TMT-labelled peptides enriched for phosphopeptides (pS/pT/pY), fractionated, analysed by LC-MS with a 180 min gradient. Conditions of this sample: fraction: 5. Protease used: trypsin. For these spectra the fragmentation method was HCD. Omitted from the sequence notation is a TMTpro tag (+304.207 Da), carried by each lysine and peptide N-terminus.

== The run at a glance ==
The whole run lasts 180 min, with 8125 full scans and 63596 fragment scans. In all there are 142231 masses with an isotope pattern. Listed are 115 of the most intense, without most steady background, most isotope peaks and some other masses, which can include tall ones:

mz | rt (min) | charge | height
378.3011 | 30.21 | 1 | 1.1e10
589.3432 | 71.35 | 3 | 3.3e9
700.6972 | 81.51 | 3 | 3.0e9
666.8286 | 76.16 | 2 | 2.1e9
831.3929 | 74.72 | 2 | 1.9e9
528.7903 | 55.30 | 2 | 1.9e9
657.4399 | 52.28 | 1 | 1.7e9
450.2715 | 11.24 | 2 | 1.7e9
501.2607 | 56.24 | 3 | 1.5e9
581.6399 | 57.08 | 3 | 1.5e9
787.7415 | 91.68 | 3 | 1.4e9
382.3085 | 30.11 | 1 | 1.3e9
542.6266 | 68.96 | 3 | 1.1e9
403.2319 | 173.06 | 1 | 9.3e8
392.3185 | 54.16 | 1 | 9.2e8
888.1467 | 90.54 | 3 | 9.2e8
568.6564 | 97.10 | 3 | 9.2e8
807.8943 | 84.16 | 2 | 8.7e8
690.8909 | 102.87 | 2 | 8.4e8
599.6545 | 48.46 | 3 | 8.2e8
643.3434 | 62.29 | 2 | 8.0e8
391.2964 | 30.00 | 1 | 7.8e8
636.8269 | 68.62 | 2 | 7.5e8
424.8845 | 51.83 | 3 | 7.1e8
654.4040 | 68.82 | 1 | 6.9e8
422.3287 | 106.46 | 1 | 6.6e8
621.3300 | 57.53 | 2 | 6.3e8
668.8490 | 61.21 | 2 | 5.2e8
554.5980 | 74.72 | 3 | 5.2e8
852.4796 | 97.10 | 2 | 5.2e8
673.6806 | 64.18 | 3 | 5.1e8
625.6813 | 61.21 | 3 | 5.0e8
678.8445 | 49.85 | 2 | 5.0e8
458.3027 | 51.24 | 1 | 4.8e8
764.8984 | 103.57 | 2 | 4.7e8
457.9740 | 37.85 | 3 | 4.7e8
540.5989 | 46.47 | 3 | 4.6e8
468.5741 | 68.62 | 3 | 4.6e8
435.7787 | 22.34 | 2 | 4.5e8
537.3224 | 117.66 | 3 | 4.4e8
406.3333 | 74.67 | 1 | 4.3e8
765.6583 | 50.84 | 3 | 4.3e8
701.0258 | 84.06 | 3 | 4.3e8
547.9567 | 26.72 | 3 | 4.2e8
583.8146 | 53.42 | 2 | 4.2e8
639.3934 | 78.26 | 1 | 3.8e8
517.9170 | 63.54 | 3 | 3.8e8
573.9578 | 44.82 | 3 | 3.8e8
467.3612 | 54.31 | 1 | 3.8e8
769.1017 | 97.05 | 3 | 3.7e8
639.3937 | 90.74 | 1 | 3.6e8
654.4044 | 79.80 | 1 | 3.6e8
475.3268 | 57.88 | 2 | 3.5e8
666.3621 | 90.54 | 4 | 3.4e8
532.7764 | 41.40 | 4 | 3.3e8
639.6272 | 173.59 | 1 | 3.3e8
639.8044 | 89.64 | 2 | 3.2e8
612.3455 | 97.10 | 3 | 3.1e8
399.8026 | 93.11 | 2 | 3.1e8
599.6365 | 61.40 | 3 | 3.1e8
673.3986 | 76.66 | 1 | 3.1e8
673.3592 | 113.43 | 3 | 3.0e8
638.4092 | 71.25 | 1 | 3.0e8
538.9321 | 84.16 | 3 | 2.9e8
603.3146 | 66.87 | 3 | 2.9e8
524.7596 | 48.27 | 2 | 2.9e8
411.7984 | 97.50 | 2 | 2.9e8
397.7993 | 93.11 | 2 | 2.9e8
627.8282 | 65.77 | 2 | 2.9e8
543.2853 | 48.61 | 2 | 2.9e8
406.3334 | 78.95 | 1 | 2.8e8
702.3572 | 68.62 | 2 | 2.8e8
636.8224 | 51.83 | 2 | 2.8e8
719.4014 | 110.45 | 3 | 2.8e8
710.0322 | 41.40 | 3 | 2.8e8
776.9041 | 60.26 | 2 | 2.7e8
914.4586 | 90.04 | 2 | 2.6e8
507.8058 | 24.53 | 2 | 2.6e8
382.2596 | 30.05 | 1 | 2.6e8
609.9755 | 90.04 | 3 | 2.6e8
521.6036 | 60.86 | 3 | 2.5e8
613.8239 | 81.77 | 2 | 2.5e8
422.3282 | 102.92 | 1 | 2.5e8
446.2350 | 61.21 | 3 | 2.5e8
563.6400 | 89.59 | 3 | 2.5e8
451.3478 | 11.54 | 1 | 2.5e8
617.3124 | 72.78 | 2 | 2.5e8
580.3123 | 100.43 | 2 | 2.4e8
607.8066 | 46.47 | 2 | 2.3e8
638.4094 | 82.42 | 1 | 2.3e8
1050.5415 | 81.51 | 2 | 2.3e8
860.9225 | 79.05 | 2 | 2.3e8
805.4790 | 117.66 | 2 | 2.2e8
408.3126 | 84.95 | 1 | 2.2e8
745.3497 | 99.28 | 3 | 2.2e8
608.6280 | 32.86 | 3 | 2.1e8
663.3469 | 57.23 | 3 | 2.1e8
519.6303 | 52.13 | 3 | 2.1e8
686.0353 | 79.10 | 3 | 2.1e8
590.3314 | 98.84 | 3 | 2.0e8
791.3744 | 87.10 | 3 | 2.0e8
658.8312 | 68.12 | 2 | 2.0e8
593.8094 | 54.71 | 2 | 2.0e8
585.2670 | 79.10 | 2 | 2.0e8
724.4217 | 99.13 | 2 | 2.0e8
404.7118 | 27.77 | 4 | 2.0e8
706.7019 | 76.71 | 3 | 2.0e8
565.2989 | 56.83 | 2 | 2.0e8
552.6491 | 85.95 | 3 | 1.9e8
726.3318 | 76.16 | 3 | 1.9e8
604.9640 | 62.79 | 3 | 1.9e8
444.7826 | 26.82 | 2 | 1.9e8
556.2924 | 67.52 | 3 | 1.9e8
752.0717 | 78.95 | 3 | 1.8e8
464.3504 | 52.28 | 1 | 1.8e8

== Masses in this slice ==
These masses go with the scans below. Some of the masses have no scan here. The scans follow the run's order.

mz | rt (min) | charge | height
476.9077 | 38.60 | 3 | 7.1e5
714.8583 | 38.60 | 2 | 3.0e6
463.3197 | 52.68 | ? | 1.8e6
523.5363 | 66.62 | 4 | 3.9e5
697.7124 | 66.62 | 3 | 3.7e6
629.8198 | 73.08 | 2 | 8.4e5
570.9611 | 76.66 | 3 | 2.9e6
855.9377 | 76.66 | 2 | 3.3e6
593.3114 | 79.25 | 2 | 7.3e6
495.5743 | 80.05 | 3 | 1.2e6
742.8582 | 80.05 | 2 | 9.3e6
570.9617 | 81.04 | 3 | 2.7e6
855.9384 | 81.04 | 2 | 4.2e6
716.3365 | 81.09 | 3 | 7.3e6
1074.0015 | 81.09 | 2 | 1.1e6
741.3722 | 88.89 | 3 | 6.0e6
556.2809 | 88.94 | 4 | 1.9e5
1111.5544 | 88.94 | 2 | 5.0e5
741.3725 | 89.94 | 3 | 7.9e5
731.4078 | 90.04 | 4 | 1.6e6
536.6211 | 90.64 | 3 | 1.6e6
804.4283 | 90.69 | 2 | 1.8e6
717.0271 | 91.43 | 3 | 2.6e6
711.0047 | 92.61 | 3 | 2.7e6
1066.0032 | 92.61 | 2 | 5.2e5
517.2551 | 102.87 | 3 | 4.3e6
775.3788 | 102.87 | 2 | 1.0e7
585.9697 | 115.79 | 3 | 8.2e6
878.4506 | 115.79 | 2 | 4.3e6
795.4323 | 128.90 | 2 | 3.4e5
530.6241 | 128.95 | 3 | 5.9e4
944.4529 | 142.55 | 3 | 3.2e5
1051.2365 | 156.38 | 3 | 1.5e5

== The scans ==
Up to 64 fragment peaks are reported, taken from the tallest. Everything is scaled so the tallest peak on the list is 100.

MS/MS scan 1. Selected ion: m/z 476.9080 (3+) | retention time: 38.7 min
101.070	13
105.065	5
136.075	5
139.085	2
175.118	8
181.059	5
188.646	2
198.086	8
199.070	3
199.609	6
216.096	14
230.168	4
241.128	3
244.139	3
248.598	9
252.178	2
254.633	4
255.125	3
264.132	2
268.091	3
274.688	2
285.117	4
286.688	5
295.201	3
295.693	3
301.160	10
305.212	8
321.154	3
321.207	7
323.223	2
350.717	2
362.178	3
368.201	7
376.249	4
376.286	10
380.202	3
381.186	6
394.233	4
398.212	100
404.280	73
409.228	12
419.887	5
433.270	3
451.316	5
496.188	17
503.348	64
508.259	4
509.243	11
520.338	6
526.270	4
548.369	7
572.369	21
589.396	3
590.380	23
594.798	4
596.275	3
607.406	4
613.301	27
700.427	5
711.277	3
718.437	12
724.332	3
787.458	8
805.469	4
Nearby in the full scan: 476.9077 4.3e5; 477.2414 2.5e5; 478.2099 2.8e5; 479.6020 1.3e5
Top candidate: VVSQSQPGS(ph)R
Confidence: confident
Competing matches: none found
Assignments: 101.070 = immonium Q | 175.118 = y1+ | 198.086 = SQ-H2O internal | 199.609 = y4-H3PO4++ | 216.096 = SQ internal | 244.139 = y2-H3PO4+ | 248.598 = y4++ | 301.160 = y3-H3PO4+ | 305.212 = intact tag | 376.286 = a1+ | 398.212 = y4-H3PO4+ | 404.280 = b1+ | 496.188 = y4+ | 503.348 = b2+ | 526.270 = y5-H3PO4+ | 572.369 = b3-H2O+ | 590.380 = b3+ | 613.301 = y6-H3PO4+ | 700.427 = b4-H2O+ | 711.277 = y6+ | 718.437 = b4+ | 787.458 = b5-H2O+ | 805.469 = b5+

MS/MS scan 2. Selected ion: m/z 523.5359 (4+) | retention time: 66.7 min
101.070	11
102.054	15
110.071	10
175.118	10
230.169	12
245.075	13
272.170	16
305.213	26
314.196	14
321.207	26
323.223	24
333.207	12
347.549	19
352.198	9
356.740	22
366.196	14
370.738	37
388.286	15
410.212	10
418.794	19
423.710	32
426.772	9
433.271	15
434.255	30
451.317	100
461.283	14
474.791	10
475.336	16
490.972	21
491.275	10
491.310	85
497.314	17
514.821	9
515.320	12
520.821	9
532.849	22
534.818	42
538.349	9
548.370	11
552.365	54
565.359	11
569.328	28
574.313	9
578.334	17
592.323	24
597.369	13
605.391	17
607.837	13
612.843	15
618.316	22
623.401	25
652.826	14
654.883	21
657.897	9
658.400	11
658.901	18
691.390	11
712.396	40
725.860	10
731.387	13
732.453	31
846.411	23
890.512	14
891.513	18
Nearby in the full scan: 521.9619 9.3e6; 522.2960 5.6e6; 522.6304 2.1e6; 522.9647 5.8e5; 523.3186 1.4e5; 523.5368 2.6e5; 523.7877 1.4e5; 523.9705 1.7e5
Top candidate: KDS(ph)FSSQATK
Confidence: fairly confident
Competing matches: none found
Assignments: 101.070 = immonium Q | 305.213 = intact tag | 426.772 = b2++ | 451.317 = y1+ | 461.283 = b3-H3PO4++ | 534.818 = b4-H3PO4++ | 552.365 = y2+ | 578.334 = b5-H3PO4++ | 605.391 = y3-H2O+ | 618.316 = b5-H2O++ | 623.401 = y3+ | 725.860 = b7-H2O++

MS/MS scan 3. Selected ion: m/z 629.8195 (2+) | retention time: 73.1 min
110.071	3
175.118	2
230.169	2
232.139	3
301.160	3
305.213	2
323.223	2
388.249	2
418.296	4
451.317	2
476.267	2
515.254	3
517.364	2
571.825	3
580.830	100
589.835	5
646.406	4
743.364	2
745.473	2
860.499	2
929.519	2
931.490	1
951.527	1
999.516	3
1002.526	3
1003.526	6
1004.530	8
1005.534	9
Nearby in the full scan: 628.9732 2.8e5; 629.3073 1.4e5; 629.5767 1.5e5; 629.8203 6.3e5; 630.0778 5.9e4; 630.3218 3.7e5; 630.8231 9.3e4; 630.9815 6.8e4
Top candidate: LVEVDS(ph)GR
Confidence: confident
Competing matches: none found
Assignments: 175.118 = y1+ | 232.139 = y2+ | 301.160 = y3-H3PO4+ | 305.213 = intact tag | 418.296 = b1+ | 515.254 = y5-H3PO4+ | 517.364 = b2+ | 580.830 = precursor-H3PO4++ | 646.406 = b3+ | 743.364 = y7-H3PO4+ | 745.473 = b4+ | 860.499 = b5+ | 929.519 = b6-H3PO4+

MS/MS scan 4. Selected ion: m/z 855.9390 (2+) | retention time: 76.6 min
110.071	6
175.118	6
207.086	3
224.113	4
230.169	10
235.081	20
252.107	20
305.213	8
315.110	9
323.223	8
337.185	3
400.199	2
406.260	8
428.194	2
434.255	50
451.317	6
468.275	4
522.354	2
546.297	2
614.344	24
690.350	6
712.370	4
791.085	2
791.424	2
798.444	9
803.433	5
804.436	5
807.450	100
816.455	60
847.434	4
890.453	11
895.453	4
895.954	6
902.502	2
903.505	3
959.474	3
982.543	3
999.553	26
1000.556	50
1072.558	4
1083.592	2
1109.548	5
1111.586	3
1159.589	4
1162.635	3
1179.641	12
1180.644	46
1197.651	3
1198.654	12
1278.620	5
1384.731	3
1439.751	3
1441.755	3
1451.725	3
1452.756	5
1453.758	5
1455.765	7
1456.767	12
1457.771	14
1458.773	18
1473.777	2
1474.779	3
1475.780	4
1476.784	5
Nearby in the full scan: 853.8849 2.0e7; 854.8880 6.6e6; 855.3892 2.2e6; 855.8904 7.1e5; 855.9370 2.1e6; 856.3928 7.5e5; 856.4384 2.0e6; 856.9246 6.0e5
Top candidate: EPT(ph)PVLGSGASVGR
Confidence: confident
Competing matches: none found
Assignments: 175.118 = y1+ | 305.213 = intact tag | 406.260 = a1+ | 434.255 = b1+ | 546.297 = y6+ | 614.344 = b3-H3PO4+ | 690.350 = y8+ | 803.433 = y9+ | 902.502 = y10+ | 903.505 = y10+ isotope | 999.553 = y11+ | 1179.641 = y13-H3PO4+

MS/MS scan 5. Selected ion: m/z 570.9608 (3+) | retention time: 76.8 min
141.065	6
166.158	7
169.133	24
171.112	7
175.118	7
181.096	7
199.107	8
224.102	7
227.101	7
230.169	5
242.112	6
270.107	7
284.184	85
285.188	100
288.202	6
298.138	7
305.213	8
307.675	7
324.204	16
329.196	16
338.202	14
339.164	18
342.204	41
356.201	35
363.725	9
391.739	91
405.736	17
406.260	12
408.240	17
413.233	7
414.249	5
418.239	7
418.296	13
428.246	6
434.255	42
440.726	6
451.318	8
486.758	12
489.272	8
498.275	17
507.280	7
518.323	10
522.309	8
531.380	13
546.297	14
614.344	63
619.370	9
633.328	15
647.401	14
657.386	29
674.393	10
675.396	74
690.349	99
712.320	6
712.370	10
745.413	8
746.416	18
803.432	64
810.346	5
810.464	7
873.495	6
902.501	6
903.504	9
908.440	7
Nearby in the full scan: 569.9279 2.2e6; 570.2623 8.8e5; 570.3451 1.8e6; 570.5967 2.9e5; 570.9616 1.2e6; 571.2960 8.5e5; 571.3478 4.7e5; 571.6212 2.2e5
The same neutral mass as scan 4, at another charge and at about the same time. The peaks in common include that scan's b1+, y1+, y6+, y8+, y9+ and y10+.
Top candidate: EPT(ph)PVLGSGASVGR
Confidence: confident
Competing matches: none found
Assignments: 175.118 = y1+ | 305.213 = intact tag | 406.260 = a1+ | 418.239 = y4+ | 434.255 = b1+ | 489.272 = y5+ | 546.297 = y6+ | 614.344 = b3-H3PO4+ | 633.328 = y7+ | 690.349 = y8+ | 712.320 = b3+ | 803.432 = y9+ | 810.464 = b5-H3PO4+ | 902.501 = y10+ | 908.440 = b5+

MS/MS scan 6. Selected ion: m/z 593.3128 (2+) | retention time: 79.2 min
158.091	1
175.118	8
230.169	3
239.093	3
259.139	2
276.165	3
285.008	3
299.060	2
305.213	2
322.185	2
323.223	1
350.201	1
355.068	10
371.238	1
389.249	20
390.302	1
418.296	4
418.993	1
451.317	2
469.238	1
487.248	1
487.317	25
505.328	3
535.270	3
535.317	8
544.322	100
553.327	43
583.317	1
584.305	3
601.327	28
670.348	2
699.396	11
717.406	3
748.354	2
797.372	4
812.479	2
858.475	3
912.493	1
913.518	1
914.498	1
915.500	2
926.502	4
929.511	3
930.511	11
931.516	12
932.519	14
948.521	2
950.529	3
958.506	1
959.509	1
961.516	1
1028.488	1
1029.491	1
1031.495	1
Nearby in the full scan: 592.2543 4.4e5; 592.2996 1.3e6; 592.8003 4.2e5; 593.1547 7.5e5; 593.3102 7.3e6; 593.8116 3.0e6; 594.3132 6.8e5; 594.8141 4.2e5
Top candidate: LS(ph)PDLTR
Confidence: fairly confident
Competing matches: LS(ph)PDITR (doubtful)
The sequence fits with Ile and with Leu.
Assignments for the first candidate: 158.091 = y1-NH3+ | 175.118 = y1+ | 259.139 = y2-NH3+ | 276.165 = y2+ | 305.213 = intact tag | 371.238 = y3-H2O+ | 389.249 = y3+ | 390.302 = a1+ | 418.296 = b1+ | 487.248 = y4-NH3+ | 487.317 = b2-H3PO4+ | 544.322 = precursor-H3PO4++ | 583.317 = y5-H2O+ | 584.305 = precursor-H2O++ | 601.327 = y5+ | 670.348 = y6-H3PO4+ | 699.396 = b4-H3PO4+ | 797.372 = b4+ | 812.479 = b5-H3PO4+ | 913.518 = b6-H3PO4+

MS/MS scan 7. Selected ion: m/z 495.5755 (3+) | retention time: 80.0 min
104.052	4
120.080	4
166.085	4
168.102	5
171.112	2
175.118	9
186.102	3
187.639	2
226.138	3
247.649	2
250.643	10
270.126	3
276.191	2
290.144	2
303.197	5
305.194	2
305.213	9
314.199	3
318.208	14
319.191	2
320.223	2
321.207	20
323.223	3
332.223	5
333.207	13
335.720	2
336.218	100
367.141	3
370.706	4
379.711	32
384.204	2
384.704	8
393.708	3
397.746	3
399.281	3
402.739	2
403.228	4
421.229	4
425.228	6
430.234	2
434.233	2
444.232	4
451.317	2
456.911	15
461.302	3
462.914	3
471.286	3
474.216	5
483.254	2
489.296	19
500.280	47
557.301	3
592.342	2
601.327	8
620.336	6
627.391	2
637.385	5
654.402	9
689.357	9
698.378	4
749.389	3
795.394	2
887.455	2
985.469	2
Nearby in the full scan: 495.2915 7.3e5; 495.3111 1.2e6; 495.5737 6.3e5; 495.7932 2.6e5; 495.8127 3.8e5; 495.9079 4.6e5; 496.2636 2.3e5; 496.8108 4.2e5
Top candidate: PSMS(ph)PTPLDR
Confidence: confident
Competing matches: none found
Assignments: 104.052 = immonium M | 175.118 = y1+ | 250.643 = y4++ | 290.144 = y2+ | 305.213 = intact tag | 384.204 = y7-H3PO4++ | 403.228 = y3+ | 461.302 = a2+ | 462.914 = precursor-H3PO4+++ | 471.286 = b2-H2O+ | 483.254 = y4-NH3+ | 489.296 = b2+ | 500.280 = y4+ | 592.342 = a3+ | 601.327 = y5+ | 620.336 = b3+ | 689.357 = b4-H3PO4+ | 698.378 = y6+ | 887.455 = b6-H3PO4+ | 985.469 = y9-H3PO4+

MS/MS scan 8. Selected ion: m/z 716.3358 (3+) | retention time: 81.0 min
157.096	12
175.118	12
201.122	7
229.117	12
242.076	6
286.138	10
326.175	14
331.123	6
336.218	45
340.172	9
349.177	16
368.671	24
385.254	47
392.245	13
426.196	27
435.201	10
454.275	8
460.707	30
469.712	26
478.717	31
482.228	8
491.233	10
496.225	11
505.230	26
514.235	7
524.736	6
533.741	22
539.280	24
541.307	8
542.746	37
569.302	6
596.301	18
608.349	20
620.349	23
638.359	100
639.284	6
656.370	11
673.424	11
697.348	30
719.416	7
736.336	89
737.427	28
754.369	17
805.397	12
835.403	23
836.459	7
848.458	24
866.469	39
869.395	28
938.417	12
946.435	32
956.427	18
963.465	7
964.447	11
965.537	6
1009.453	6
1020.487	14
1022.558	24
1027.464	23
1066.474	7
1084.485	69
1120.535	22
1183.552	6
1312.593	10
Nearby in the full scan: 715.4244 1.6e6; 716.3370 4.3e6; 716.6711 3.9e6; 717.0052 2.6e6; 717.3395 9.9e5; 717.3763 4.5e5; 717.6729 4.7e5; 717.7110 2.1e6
Top candidate: SM(ox)GTGDSAGVEVPSS(ph)PLR
Confidence: fairly confident
Competing matches: none found
Assignments: 157.096 = GV internal | 175.118 = y1+ | 201.122 = VE-CO internal | 229.117 = VE internal | 286.138 = GVE internal | 331.123 = GTGD internal | 368.671 = y6++ | 385.254 = y3+ | 392.245 = b1+ | 454.275 = y4-H3PO4+ | 539.280 = b2+ | 541.307 = y5-H3PO4+ | 596.301 = b3+ | 638.359 = y6-H3PO4+ | 639.284 = y5+ | 697.348 = b4+ | 736.336 = y6+ | 737.427 = y7-H3PO4+ | 754.369 = b5+ | 805.397 = b6-CH4SO+ | 835.403 = y7+ | 866.469 = y8-H3PO4+ | 869.395 = b6+ | 938.417 = b7-H2O+ | 946.435 = y8-H2O+ | 956.427 = b7+ | 963.465 = b8-CH4SO+ | 964.447 = y8+ | 965.537 = y9-H3PO4+ | 1009.453 = b8-H2O+ | 1020.487 = b9-CH4SO+ | 1022.558 = y10-H3PO4+ | 1027.464 = b8+ | 1066.474 = b9-H2O+ | 1084.485 = b9+ | 1120.535 = y10+ | 1183.552 = b10+ | 1312.593 = b11+

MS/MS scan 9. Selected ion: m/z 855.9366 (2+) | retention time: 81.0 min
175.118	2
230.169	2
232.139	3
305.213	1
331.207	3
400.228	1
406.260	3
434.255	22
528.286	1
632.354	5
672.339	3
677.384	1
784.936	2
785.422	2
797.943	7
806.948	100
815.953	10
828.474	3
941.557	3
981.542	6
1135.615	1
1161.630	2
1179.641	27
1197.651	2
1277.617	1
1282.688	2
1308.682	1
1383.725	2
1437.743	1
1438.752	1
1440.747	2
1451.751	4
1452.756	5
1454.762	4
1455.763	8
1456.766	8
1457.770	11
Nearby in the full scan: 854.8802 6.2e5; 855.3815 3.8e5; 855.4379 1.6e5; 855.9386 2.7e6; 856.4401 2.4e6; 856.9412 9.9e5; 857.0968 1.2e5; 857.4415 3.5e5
Top candidate: EPTPVLGSGAS(ph)VGR
Confidence: fairly confident
Competing matches: none found
Assignments: 175.118 = y1+ | 232.139 = y2+ | 305.213 = intact tag | 331.207 = y3+ | 400.228 = y4-H3PO4+ | 406.260 = a1+ | 434.255 = b1+ | 528.286 = y6-H3PO4+ | 632.354 = b3+ | 672.339 = y8-H3PO4+ | 785.422 = y9-H3PO4+ | 806.948 = precursor-H3PO4++ | 828.474 = b5+ | 941.557 = b6+ | 981.542 = y11-H3PO4+ | 1179.641 = y13-H3PO4+ | 1277.617 = y13+ | 1282.688 = b11-H3PO4+

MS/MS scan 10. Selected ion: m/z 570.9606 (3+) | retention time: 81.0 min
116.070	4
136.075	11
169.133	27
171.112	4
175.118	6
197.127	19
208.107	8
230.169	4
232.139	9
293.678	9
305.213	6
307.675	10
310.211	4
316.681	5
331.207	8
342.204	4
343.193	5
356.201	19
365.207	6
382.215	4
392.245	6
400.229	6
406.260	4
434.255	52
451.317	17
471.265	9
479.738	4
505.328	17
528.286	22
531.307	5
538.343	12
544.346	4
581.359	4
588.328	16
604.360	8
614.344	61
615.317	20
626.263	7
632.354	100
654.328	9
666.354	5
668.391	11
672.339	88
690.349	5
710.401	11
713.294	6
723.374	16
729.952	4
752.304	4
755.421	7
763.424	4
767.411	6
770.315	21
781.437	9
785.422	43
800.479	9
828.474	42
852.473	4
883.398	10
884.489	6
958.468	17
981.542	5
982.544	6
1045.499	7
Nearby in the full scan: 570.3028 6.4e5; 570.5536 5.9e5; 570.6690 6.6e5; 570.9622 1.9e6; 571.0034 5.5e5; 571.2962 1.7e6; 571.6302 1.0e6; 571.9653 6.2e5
The same neutral mass as scan 9, in a different charge state and at about the same time. The peaks in common include scan 9's b1+, b3+, b5+, y1+, y2+ and y3+.
Top candidate: EPTPVLGSGAS(ph)VGR
Confidence: confident
Competing matches: none found
Assignments: 169.133 = PV-CO internal | 171.112 = LG internal | 175.118 = y1+ | 197.127 = PV internal | 232.139 = y2+ | 305.213 = intact tag | 310.211 = PVL internal | 331.207 = y3+ | 400.229 = y4-H3PO4+ | 406.260 = a1+ | 434.255 = b1+ | 471.265 = y5-H3PO4+ | 528.286 = y6-H3PO4+ | 531.307 = b2+ | 604.360 = a3+ | 614.344 = b3-H2O+ | 615.317 = y7-H3PO4+ | 626.263 = y6+ | 632.354 = b3+ | 672.339 = y8-H3PO4+ | 713.294 = y7+ | 752.304 = y8-H2O+ | 770.315 = y8+ | 785.422 = y9-H3PO4+ | 800.479 = a5+ | 828.474 = b5+ | 883.398 = y9+ | 884.489 = y10-H3PO4+ | 981.542 = y11-H3PO4+ | 982.544 = y11-H3PO4+ isotope

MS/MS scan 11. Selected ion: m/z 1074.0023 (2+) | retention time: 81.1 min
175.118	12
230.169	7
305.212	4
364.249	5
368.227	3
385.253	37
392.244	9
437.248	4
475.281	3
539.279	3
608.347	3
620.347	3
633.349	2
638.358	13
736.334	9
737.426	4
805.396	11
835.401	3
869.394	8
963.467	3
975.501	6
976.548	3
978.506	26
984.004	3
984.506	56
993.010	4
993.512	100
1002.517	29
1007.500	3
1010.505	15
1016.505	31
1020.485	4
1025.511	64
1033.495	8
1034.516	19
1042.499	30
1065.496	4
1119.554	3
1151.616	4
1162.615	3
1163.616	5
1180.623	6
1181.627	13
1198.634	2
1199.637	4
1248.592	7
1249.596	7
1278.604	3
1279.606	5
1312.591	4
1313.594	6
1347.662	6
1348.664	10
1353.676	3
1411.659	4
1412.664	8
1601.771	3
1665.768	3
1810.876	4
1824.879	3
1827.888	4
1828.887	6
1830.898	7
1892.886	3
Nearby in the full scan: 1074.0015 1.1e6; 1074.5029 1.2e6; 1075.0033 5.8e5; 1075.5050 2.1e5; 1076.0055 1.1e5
The same neutral mass as scan 8, in a different charge state and at about the same time. Shared peaks include that scan's b1+, b2+, b6+, b11+, y1+, y3+, y6+ and y7+.
Top candidate: SM(ox)GTGDSAGVEVPSS(ph)PLR
Confidence: fairly confident
Competing matches: none found
Assignments: 175.118 = y1+ | 305.212 = intact tag | 364.249 = a1+ | 368.227 = y3-NH3+ | 385.253 = y3+ | 392.244 = b1+ | 475.281 = b2-CH4SO+ | 539.279 = b2+ | 633.349 = b4-CH4SO+ | 638.358 = y6-H3PO4+ | 736.334 = y6+ | 737.426 = y7-H3PO4+ | 805.396 = b6-CH4SO+ | 835.401 = y7+ | 869.394 = b6+ | 963.467 = b8-CH4SO+ | 1020.485 = b9-CH4SO+ | 1119.554 = b10-CH4SO+ | 1180.623 = y12-H3PO4+ | 1248.592 = b11-CH4SO+ | 1249.596 = b11-CH4SO+ isotope | 1278.604 = y12+ | 1279.606 = y12+ isotope | 1312.591 = b11+ | 1347.662 = b12-CH4SO+ | 1348.664 = b12-CH4SO+ isotope | 1411.659 = b12+

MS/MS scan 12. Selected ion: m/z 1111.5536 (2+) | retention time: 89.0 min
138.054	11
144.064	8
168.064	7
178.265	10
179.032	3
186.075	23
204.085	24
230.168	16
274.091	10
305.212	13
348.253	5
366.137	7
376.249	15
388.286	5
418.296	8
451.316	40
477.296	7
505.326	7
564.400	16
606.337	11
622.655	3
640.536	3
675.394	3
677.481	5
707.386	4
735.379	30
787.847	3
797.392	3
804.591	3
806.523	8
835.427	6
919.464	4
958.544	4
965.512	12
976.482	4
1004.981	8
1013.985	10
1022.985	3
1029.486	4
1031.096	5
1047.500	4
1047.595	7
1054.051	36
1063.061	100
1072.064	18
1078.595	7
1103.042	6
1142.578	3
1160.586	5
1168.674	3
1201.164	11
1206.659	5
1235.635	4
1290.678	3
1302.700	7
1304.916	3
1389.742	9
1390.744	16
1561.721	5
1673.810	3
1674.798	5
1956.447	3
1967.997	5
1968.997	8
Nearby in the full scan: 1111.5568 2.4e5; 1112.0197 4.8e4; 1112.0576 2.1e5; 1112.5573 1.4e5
Top candidate: ATEEPSGTGS(ph)DELIK
Confidence: fairly confident
Competing matches: ATEEPSGT(ph)GSDELIK (doubtful)
The site of the modification is ambiguous.
Assignments for the first candidate: 305.212 = intact tag | 348.253 = a1+ | 376.249 = b1+ | 451.316 = y1+ | 477.296 = b2+ | 564.400 = y2+ | 606.337 = b3+ | 677.481 = y3+ | 707.386 = a4+ | 735.379 = b4+ | 806.523 = y4+ | 919.464 = b6+ | 976.482 = b7+ | 1047.595 = y7-H3PO4+ | 1103.042 = precursor-NH3++ | 1389.742 = y11-H3PO4+ | 1673.810 = b14-H3PO4+

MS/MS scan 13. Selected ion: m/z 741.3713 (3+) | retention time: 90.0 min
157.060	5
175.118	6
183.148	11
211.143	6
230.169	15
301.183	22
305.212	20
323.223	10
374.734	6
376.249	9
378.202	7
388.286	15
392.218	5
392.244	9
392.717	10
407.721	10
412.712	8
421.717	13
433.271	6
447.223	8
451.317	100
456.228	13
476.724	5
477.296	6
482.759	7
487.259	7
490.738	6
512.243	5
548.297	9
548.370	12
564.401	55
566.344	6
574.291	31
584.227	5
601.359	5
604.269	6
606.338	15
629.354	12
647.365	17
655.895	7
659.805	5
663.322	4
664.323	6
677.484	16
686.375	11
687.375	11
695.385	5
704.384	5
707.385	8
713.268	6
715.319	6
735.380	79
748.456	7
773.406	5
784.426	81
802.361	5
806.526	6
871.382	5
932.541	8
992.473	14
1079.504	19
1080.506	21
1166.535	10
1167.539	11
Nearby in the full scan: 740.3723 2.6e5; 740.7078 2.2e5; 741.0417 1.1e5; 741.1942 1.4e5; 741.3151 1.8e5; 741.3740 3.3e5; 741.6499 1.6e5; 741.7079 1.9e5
Top candidate: ATEEPS(ph)GTGSDELIK
Confidence: tentative
Competing matches: ATEEPSGTGS(ph)DELIK (doubtful); ATEEPSGT(ph)GSDELIK (doubtful)
The site of the modification is ambiguous.
Assignments for the first candidate: 305.212 = intact tag | 376.249 = b1+ | 451.317 = y1+ | 477.296 = b2+ | 564.401 = y2+ | 606.338 = b3+ | 677.484 = y3+ | 707.385 = a4+ | 735.380 = b4+ | 806.526 = y4+

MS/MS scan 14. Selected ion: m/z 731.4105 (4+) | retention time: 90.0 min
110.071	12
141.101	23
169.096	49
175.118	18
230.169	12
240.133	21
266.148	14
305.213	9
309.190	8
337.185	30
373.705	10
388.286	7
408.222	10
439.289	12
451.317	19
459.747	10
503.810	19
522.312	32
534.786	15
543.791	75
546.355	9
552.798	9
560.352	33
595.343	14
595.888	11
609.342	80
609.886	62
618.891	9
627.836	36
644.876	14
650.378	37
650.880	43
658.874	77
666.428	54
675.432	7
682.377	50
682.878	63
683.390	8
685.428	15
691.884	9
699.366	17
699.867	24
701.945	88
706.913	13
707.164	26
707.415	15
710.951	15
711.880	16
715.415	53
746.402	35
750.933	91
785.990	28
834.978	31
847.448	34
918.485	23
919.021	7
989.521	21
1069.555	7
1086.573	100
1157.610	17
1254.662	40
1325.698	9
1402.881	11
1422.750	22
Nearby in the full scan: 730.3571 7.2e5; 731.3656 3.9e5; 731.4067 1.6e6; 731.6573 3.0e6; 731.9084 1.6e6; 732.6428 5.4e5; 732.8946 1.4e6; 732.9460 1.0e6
Top candidate: AKS(ph)ELVLAPAPAPAATHSPLHR
Confidence: tentative
Competing matches: none found
Assignments: 110.071 = immonium H | 141.101 = AP-CO internal | 169.096 = AP internal | 175.118 = y1+ | 240.133 = APA internal | 266.148 = PAP internal | 305.213 = intact tag | 337.185 = APAP internal | 373.705 = y6++ | 408.222 = PAPAA internal | 439.289 = b3-H3PO4++ | 459.747 = y8++ | 503.810 = b4-H3PO4++ | 522.312 = y4+ | 534.786 = y10-H2O++ | 543.791 = y10++ | 552.798 = b4++ | 560.352 = b5-H3PO4++ | 609.342 = y5+ | 609.886 = b6-H3PO4++ | 627.836 = y12++ | 658.874 = b6++ | 666.428 = b7-H3PO4++ | 701.945 = b8-H3PO4++ | 706.913 = precursor-H3PO4++++ | 707.164 = precursor-H3PO4++++ isotope | 707.415 = precursor-H3PO4++++ 2nd isotope | 711.880 = y14++ | 715.415 = b7++ | 746.402 = y6+ | 750.933 = b8++ | 785.990 = b10-H3PO4++ | 834.978 = b10++ | 847.448 = y7+ | 918.485 = y8+ | 919.021 = b12++ | 989.521 = y9+ | 1069.555 = y10-NH3+ | 1086.573 = y10+ | 1157.610 = y11+ | 1254.662 = y12+ | 1325.698 = y13+ | 1402.881 = b8-H3PO4+ | 1422.750 = y14+

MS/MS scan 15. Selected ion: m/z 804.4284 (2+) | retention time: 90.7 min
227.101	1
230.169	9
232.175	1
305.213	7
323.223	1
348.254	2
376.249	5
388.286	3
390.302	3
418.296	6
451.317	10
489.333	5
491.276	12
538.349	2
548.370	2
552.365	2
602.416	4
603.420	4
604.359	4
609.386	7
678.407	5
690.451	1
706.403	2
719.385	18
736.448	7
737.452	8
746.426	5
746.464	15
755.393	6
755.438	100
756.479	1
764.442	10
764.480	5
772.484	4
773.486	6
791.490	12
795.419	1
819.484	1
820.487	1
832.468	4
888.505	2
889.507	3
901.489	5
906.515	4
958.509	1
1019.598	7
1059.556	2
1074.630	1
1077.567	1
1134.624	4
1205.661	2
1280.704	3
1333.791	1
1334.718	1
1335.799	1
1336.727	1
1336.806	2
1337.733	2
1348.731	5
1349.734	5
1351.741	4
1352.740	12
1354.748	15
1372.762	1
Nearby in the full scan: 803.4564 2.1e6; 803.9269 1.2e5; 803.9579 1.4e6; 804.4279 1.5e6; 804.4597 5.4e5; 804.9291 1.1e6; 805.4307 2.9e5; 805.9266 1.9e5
Top candidate: ADLDIS(ph)GTK
Confidence: confident
Competing matches: none found
Assignments: 305.213 = intact tag | 348.254 = a1+ | 376.249 = b1+ | 451.317 = y1+ | 491.276 = b2+ | 552.365 = y2+ | 604.359 = b3+ | 609.386 = y3+ | 678.407 = y4-H3PO4+ | 719.385 = b4+ | 755.438 = precursor-H3PO4++ | 791.490 = y5-H3PO4+ | 795.419 = precursor-H2O++ | 832.468 = b5+ | 901.489 = b6-H3PO4+ | 906.515 = y6-H3PO4+ | 958.509 = b7-H3PO4+ | 1019.598 = y7-H3PO4+ | 1059.556 = b8-H3PO4+ | 1134.624 = y8-H3PO4+

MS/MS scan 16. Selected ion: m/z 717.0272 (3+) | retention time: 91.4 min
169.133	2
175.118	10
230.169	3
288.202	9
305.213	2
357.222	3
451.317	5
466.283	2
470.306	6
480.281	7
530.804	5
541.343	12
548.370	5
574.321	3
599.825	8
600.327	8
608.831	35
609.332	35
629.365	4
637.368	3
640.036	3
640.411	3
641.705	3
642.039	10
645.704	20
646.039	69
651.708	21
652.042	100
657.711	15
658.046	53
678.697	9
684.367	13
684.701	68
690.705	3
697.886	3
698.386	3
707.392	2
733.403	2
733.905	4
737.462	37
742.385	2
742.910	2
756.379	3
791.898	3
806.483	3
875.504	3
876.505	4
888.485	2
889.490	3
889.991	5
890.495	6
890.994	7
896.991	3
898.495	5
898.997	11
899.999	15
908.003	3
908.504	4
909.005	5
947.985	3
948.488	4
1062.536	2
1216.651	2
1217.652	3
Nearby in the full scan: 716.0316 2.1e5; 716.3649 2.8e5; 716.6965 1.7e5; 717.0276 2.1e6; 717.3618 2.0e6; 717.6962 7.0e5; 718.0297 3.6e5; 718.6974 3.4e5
Top candidate: RQGLAETSS(ph)PVAIS(ph)LR
Confidence: fairly confident
Competing matches: none found
Assignments: 175.118 = y1+ | 288.202 = y2+ | 305.213 = intact tag | 357.222 = y3-H3PO4+ | 470.306 = y4-H3PO4+ | 480.281 = b6++ | 530.804 = b7++ | 541.343 = y5-H3PO4+ | 574.321 = b8++ | 608.831 = b9-H3PO4++ | 609.332 = b9-H3PO4++ isotope | 629.365 = b3-NH3+ | 640.411 = y6-H3PO4+ | 684.367 = precursor-H3PO4+++ | 737.462 = y7-H3PO4+ | 1216.651 = b9-H3PO4+ | 1217.652 = b9-H3PO4+ isotope

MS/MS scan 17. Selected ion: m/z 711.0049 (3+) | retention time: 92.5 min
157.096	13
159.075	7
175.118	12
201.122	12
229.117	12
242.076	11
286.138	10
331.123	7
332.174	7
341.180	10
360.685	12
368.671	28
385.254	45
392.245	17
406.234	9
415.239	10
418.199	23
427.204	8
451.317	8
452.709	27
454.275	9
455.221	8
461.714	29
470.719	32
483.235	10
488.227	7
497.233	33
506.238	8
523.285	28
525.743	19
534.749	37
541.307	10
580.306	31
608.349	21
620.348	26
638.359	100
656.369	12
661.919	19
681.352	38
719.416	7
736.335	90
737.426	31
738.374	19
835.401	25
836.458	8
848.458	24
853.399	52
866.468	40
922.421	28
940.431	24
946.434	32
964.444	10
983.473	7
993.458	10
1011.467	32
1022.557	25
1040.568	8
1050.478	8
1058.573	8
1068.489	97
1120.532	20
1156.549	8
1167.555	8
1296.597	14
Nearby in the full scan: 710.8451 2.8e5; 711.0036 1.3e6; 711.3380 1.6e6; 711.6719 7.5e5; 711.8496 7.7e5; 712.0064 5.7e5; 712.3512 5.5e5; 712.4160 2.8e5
Compared with scan 8, the neutral mass is about 15.99 Da lighter. Recurring here: scan 8's b1+, y1+, y3+, y6+, y6++, y7+, y8+ and y10+. Shifted by that mass: that scan's b2+ to 523.285, b3+ to 580.306, b4+ to 681.352, b5+ to 738.374, b6+ to 853.399.
Top candidate: SMGTGDSAGVEVPSS(ph)PLR
Confidence: confident
Competing matches: none found
Assignments: 157.096 = GV internal | 159.075 = GT internal | 175.118 = y1+ | 201.122 = VE-CO internal | 229.117 = VE internal | 286.138 = GVE internal | 331.123 = GTGD internal | 368.671 = y6++ | 385.254 = y3+ | 392.245 = b1+ | 454.275 = y4-H3PO4+ | 523.285 = b2+ | 541.307 = y5-H3PO4+ | 580.306 = b3+ | 638.359 = y6-H3PO4+ | 681.352 = b4+ | 736.335 = y6+ | 737.426 = y7-H3PO4+ | 738.374 = b5+ | 835.401 = y7+ | 853.399 = b6+ | 866.468 = y8-H3PO4+ | 922.421 = b7-H2O+ | 940.431 = b7+ | 946.434 = y8-H2O+ | 964.444 = y8+ | 983.473 = a8+ | 993.458 = b8-H2O+ | 1011.467 = b8+ | 1022.557 = y10-H3PO4+ | 1050.478 = b9-H2O+ | 1068.489 = b9+ | 1120.532 = y10+ | 1167.555 = b10+ | 1296.597 = b11+

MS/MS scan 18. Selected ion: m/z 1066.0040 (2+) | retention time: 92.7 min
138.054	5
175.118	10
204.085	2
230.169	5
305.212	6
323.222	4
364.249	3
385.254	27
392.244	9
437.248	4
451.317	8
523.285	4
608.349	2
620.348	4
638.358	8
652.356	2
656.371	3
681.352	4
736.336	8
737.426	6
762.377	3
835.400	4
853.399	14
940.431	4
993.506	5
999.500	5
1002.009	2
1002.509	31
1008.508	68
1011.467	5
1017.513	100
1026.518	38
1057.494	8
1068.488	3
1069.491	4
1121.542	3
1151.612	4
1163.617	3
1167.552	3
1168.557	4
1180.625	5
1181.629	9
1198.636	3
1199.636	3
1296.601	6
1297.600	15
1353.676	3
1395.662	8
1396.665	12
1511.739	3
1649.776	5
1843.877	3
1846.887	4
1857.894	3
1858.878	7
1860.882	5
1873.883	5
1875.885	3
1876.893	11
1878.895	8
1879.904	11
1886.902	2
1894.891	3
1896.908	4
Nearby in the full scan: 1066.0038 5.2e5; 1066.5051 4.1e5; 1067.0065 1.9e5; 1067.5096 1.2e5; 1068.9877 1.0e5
Same neutral mass as scan 17, in a different charge state and at about the same time. Recurring here: scan 17's b8+, b9+, b10+, b11+, y1+, y3+, y6+ and y7+.
Top candidate: SMGTGDSAGVEVPSS(ph)PLR
Confidence: fairly confident
Competing matches: SMGTGDSAGVEVPS(ph)SPLR (doubtful)
The site of the modification is ambiguous.
Assignments for the first candidate: 175.118 = y1+ | 305.212 = intact tag | 364.249 = a1+ | 385.254 = y3+ | 392.244 = b1+ | 523.285 = b2+ | 638.358 = y6-H3PO4+ | 681.352 = b4+ | 736.336 = y6+ | 737.426 = y7-H3PO4+ | 835.400 = y7+ | 853.399 = b6+ | 940.431 = b7+ | 1011.467 = b8+ | 1057.494 = precursor-NH3++ | 1068.488 = b9+ | 1069.491 = b9+ isotope | 1167.552 = b10+ | 1180.625 = y12-H3PO4+ | 1296.601 = b11+ | 1395.662 = b12+ | 1396.665 = b12+ isotope

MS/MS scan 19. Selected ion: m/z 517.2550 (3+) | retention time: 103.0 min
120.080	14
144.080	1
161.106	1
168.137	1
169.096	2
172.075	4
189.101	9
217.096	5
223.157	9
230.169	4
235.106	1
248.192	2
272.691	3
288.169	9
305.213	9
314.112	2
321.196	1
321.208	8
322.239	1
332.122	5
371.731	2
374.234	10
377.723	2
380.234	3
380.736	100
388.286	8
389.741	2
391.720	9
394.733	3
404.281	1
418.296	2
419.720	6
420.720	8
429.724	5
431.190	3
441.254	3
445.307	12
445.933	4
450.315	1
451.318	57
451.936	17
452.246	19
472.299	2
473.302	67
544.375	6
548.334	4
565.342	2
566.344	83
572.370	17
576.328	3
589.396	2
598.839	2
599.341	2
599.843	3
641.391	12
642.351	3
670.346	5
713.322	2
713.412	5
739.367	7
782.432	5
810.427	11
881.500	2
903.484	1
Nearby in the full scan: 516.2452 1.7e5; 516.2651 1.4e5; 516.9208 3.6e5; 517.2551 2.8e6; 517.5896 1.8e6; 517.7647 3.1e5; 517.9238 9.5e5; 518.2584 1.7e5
Top candidate: S(ph)VVS(ph)FDK
Confidence: confident
Competing matches: none found
Assignments: 120.080 = immonium F | 305.213 = intact tag | 391.720 = y4-H3PO4++ | 441.254 = y5-H3PO4++ | 451.318 = y1+ | 473.302 = b2-H3PO4+ | 548.334 = y2-H2O+ | 566.344 = y2+ | 572.370 = b3-H3PO4+ | 642.351 = a3+ | 670.346 = b3+ | 713.412 = y3+ | 739.367 = b4-H3PO4+ | 782.432 = y4-H3PO4+ | 881.500 = y5-H3PO4+

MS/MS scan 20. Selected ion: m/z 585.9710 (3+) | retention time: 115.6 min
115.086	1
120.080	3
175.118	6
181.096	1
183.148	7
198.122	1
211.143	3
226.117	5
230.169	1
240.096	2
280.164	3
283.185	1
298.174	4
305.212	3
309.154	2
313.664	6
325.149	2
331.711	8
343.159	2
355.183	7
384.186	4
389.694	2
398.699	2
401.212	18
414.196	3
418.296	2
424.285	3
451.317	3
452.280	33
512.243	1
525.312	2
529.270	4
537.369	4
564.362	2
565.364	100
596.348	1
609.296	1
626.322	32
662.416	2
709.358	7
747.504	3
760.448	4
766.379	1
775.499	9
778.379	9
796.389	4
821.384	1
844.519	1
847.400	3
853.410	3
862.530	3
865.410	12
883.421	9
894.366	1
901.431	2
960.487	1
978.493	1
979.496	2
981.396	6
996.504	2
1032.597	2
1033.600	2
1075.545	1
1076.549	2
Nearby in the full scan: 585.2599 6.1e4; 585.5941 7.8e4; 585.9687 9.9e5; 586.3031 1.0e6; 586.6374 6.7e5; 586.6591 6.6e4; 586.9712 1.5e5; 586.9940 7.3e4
Top candidate: FLPISST(ph)PQPER
Confidence: confident
Competing matches: none found
Assignments: 120.080 = immonium F | 175.118 = y1+ | 183.148 = LP-CO internal | 198.122 = PQ-CO internal | 211.143 = LP internal | 226.117 = PQ internal | 280.164 = PIS-H2O internal | 298.174 = PIS internal | 305.212 = intact tag | 313.664 = y5++ | 355.183 = y6-H3PO4++ | 384.186 = y3-NH3+ | 398.699 = y7-H3PO4++ | 401.212 = y3+ | 424.285 = a1+ | 452.280 = b1+ | 512.243 = y4-NH3+ | 529.270 = y4+ | 537.369 = a2+ | 565.364 = b2+ | 609.296 = y5-NH3+ | 626.322 = y5+ | 662.416 = b3+ | 709.358 = y6-H3PO4+ | 747.504 = a4+ | 775.499 = b4+ | 796.389 = y7-H3PO4+ | 844.519 = b5-H2O+ | 862.530 = b5+ | 883.421 = y8-H3PO4+ | 894.366 = y7+ | 981.396 = y8+ | 996.504 = y9-H3PO4+ | 1032.597 = b7-H3PO4+ | 1033.600 = b7-H3PO4+ isotope

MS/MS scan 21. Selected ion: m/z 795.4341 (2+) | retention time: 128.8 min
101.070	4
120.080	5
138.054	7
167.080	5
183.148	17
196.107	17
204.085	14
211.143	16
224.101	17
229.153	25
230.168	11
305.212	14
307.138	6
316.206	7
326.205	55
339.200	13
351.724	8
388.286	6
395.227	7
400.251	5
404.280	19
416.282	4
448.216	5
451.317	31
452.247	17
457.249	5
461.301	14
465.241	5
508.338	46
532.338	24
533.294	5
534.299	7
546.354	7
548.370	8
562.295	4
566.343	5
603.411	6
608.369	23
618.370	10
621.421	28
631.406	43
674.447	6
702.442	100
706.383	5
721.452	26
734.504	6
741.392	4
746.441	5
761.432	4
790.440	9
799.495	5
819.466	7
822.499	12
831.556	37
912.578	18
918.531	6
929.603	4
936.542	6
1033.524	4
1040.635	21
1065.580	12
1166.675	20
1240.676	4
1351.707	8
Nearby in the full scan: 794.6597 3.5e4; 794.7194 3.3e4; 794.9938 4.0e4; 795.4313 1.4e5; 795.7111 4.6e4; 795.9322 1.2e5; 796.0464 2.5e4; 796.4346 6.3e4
Top candidate: VQVAPLQGS(ph)PPL
Confidence: confident
Competing matches: none found
Assignments: 101.070 = immonium Q | 211.143 = y2-H2O+ | 229.153 = y2+ | 305.212 = intact tag | 326.205 = y3+ | 339.200 = PLQ internal | 395.227 = y4-H3PO4+ | 404.280 = b1+ | 452.247 = y5-H3PO4+ | 532.338 = b2+ | 603.411 = a3+ | 631.406 = b3+ | 674.447 = a4+ | 702.442 = b4+ | 746.441 = precursor-H3PO4++ | 790.440 = y8-H3PO4+ | 799.495 = b5+ | 912.578 = b6+ | 1040.635 = b7+ | 1166.675 = b9-H3PO4+

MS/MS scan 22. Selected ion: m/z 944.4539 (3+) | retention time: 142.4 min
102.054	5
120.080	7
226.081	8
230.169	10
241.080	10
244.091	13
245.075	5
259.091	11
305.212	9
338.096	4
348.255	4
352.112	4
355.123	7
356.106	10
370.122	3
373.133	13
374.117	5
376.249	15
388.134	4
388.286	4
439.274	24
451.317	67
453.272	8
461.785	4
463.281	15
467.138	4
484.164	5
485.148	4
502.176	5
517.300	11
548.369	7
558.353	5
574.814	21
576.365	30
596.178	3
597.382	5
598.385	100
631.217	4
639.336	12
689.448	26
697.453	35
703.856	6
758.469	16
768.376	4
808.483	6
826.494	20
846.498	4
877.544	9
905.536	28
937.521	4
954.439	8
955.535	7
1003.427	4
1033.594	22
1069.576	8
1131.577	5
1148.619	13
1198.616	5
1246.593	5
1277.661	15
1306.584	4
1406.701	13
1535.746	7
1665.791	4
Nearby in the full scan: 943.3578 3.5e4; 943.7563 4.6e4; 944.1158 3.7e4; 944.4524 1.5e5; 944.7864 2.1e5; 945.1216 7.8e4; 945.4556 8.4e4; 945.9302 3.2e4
Top candidate: ASLLS(ph)FQDEEEENEEVFK
Confidence: confident
Competing matches: none found
Assignments: 102.054 = immonium E | 120.080 = immonium F | 241.080 = EE-H2O internal | 244.091 = QD internal | 245.075 = DE internal | 259.091 = EE internal | 305.212 = intact tag | 348.255 = a1+ | 355.123 = QDE-H2O internal | 356.106 = DEE-H2O internal | 370.122 = EEE-H2O internal | 373.133 = QDE internal | 374.117 = DEE internal | 376.249 = b1+ | 388.134 = EEE internal | 451.317 = y1+ | 463.281 = b2+ | 502.176 = QDEE internal | 548.369 = a3+ | 558.353 = b3-H2O+ | 576.365 = b3+ | 598.385 = y2+ | 689.448 = b4+ | 697.453 = y3+ | 758.469 = b5-H3PO4+ | 808.483 = y4-H2O+ | 826.494 = y4+ | 905.536 = b6-H3PO4+ | 937.521 = y5-H2O+ | 955.535 = y5+ | 1033.594 = b7-H3PO4+ | 1069.576 = y6+ | 1131.577 = b7+ | 1148.619 = b8-H3PO4+ | 1198.616 = y7+ | 1246.593 = b8+ | 1277.661 = b9-H3PO4+ | 1406.701 = b10-H3PO4+ | 1535.746 = b11-H3PO4+

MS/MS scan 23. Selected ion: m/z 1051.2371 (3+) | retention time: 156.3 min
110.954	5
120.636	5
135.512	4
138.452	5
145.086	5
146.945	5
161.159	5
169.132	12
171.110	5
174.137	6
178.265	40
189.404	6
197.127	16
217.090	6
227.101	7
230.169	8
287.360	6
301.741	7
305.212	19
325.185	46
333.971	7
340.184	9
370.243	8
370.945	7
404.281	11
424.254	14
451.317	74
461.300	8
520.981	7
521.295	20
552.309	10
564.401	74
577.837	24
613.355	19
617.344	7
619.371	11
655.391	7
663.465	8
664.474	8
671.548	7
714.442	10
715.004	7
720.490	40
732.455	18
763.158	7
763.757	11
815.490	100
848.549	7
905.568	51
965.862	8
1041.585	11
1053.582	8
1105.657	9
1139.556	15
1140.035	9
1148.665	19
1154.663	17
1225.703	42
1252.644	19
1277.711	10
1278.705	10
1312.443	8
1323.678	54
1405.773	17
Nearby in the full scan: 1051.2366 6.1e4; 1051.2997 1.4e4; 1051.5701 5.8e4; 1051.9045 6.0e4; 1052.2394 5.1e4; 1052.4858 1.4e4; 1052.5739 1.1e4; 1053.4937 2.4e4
Top candidate: VGASLT(ph)PELAPVQVGAEGWGQGVIK
Confidence: confident
Competing matches: none found
Assignments: 169.132 = PV-CO internal | 197.127 = PV internal | 227.101 = PE internal | 305.212 = intact tag | 325.185 = PVQ internal | 340.184 = PEL internal | 404.281 = b1+ | 424.254 = PVQV internal | 451.317 = y1+ | 461.300 = b2+ | 552.309 = PVQVGA internal | 564.401 = y2+ | 619.371 = b4+ | 663.465 = y3+ | 714.442 = b5-H2O+ | 720.490 = y4+ | 732.455 = b5+ | 815.490 = b6-H3PO4+ | 848.549 = y5+ | 905.568 = y6+ | 1041.585 = b8-H3PO4+ | 1139.556 = b8+ | 1148.665 = y8+ | 1154.663 = b9-H3PO4+ | 1225.703 = b10-H3PO4+ | 1252.644 = b9+ | 1277.711 = y9+ | 1278.705 = y9+ isotope | 1323.678 = b10+ | 1405.773 = y11+

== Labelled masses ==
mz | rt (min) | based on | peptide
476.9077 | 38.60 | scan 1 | VVSQSQPGS(ph)R
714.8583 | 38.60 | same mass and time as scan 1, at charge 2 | VVSQSQPGS(ph)R
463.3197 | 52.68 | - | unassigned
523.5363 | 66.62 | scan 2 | KDS(ph)FSSQATK
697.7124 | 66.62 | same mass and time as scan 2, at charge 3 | KDS(ph)FSSQATK
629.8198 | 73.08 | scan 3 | LVEVDS(ph)GR
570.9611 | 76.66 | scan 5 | EPT(ph)PVLGSGASVGR
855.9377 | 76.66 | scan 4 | EPT(ph)PVLGSGASVGR
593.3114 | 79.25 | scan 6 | LS(ph)PDLTR
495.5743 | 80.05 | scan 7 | PSMS(ph)PTPLDR
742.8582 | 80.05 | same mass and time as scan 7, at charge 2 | PSMS(ph)PTPLDR
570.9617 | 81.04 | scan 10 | EPTPVLGSGAS(ph)VGR
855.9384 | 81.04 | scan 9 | EPTPVLGSGAS(ph)VGR
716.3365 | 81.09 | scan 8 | SM(ox)GTGDSAGVEVPSS(ph)PLR
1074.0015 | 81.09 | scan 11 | SM(ox)GTGDSAGVEVPSS(ph)PLR
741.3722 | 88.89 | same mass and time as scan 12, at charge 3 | ATEEPSGTGS(ph)DELIK (site uncertain)
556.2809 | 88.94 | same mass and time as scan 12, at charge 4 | ATEEPSGTGS(ph)DELIK (site uncertain)
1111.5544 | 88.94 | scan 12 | ATEEPSGTGS(ph)DELIK (site uncertain)
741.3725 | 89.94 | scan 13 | ATEEPS(ph)GTGSDELIK (site uncertain)
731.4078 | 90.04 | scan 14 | AKS(ph)ELVLAPAPAPAATHSPLHR (uncertain)
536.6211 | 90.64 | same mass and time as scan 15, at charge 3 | ADLDIS(ph)GTK
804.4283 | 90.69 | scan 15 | ADLDIS(ph)GTK
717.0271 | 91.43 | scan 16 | RQGLAETSS(ph)PVAIS(ph)LR
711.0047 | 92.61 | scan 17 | SMGTGDSAGVEVPSS(ph)PLR
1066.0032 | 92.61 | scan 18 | SMGTGDSAGVEVPSS(ph)PLR (site uncertain)
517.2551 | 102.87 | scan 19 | S(ph)VVS(ph)FDK
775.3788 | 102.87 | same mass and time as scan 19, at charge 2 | S(ph)VVS(ph)FDK
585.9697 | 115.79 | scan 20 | FLPISST(ph)PQPER
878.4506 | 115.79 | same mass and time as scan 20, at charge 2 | FLPISST(ph)PQPER
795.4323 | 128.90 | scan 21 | VQVAPLQGS(ph)PPL
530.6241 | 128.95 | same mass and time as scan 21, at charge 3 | VQVAPLQGS(ph)PPL
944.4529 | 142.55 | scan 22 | ASLLS(ph)FQDEEEENEEVFK
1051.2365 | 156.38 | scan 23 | VGASLT(ph)PELAPVQVGAEGWGQGVIK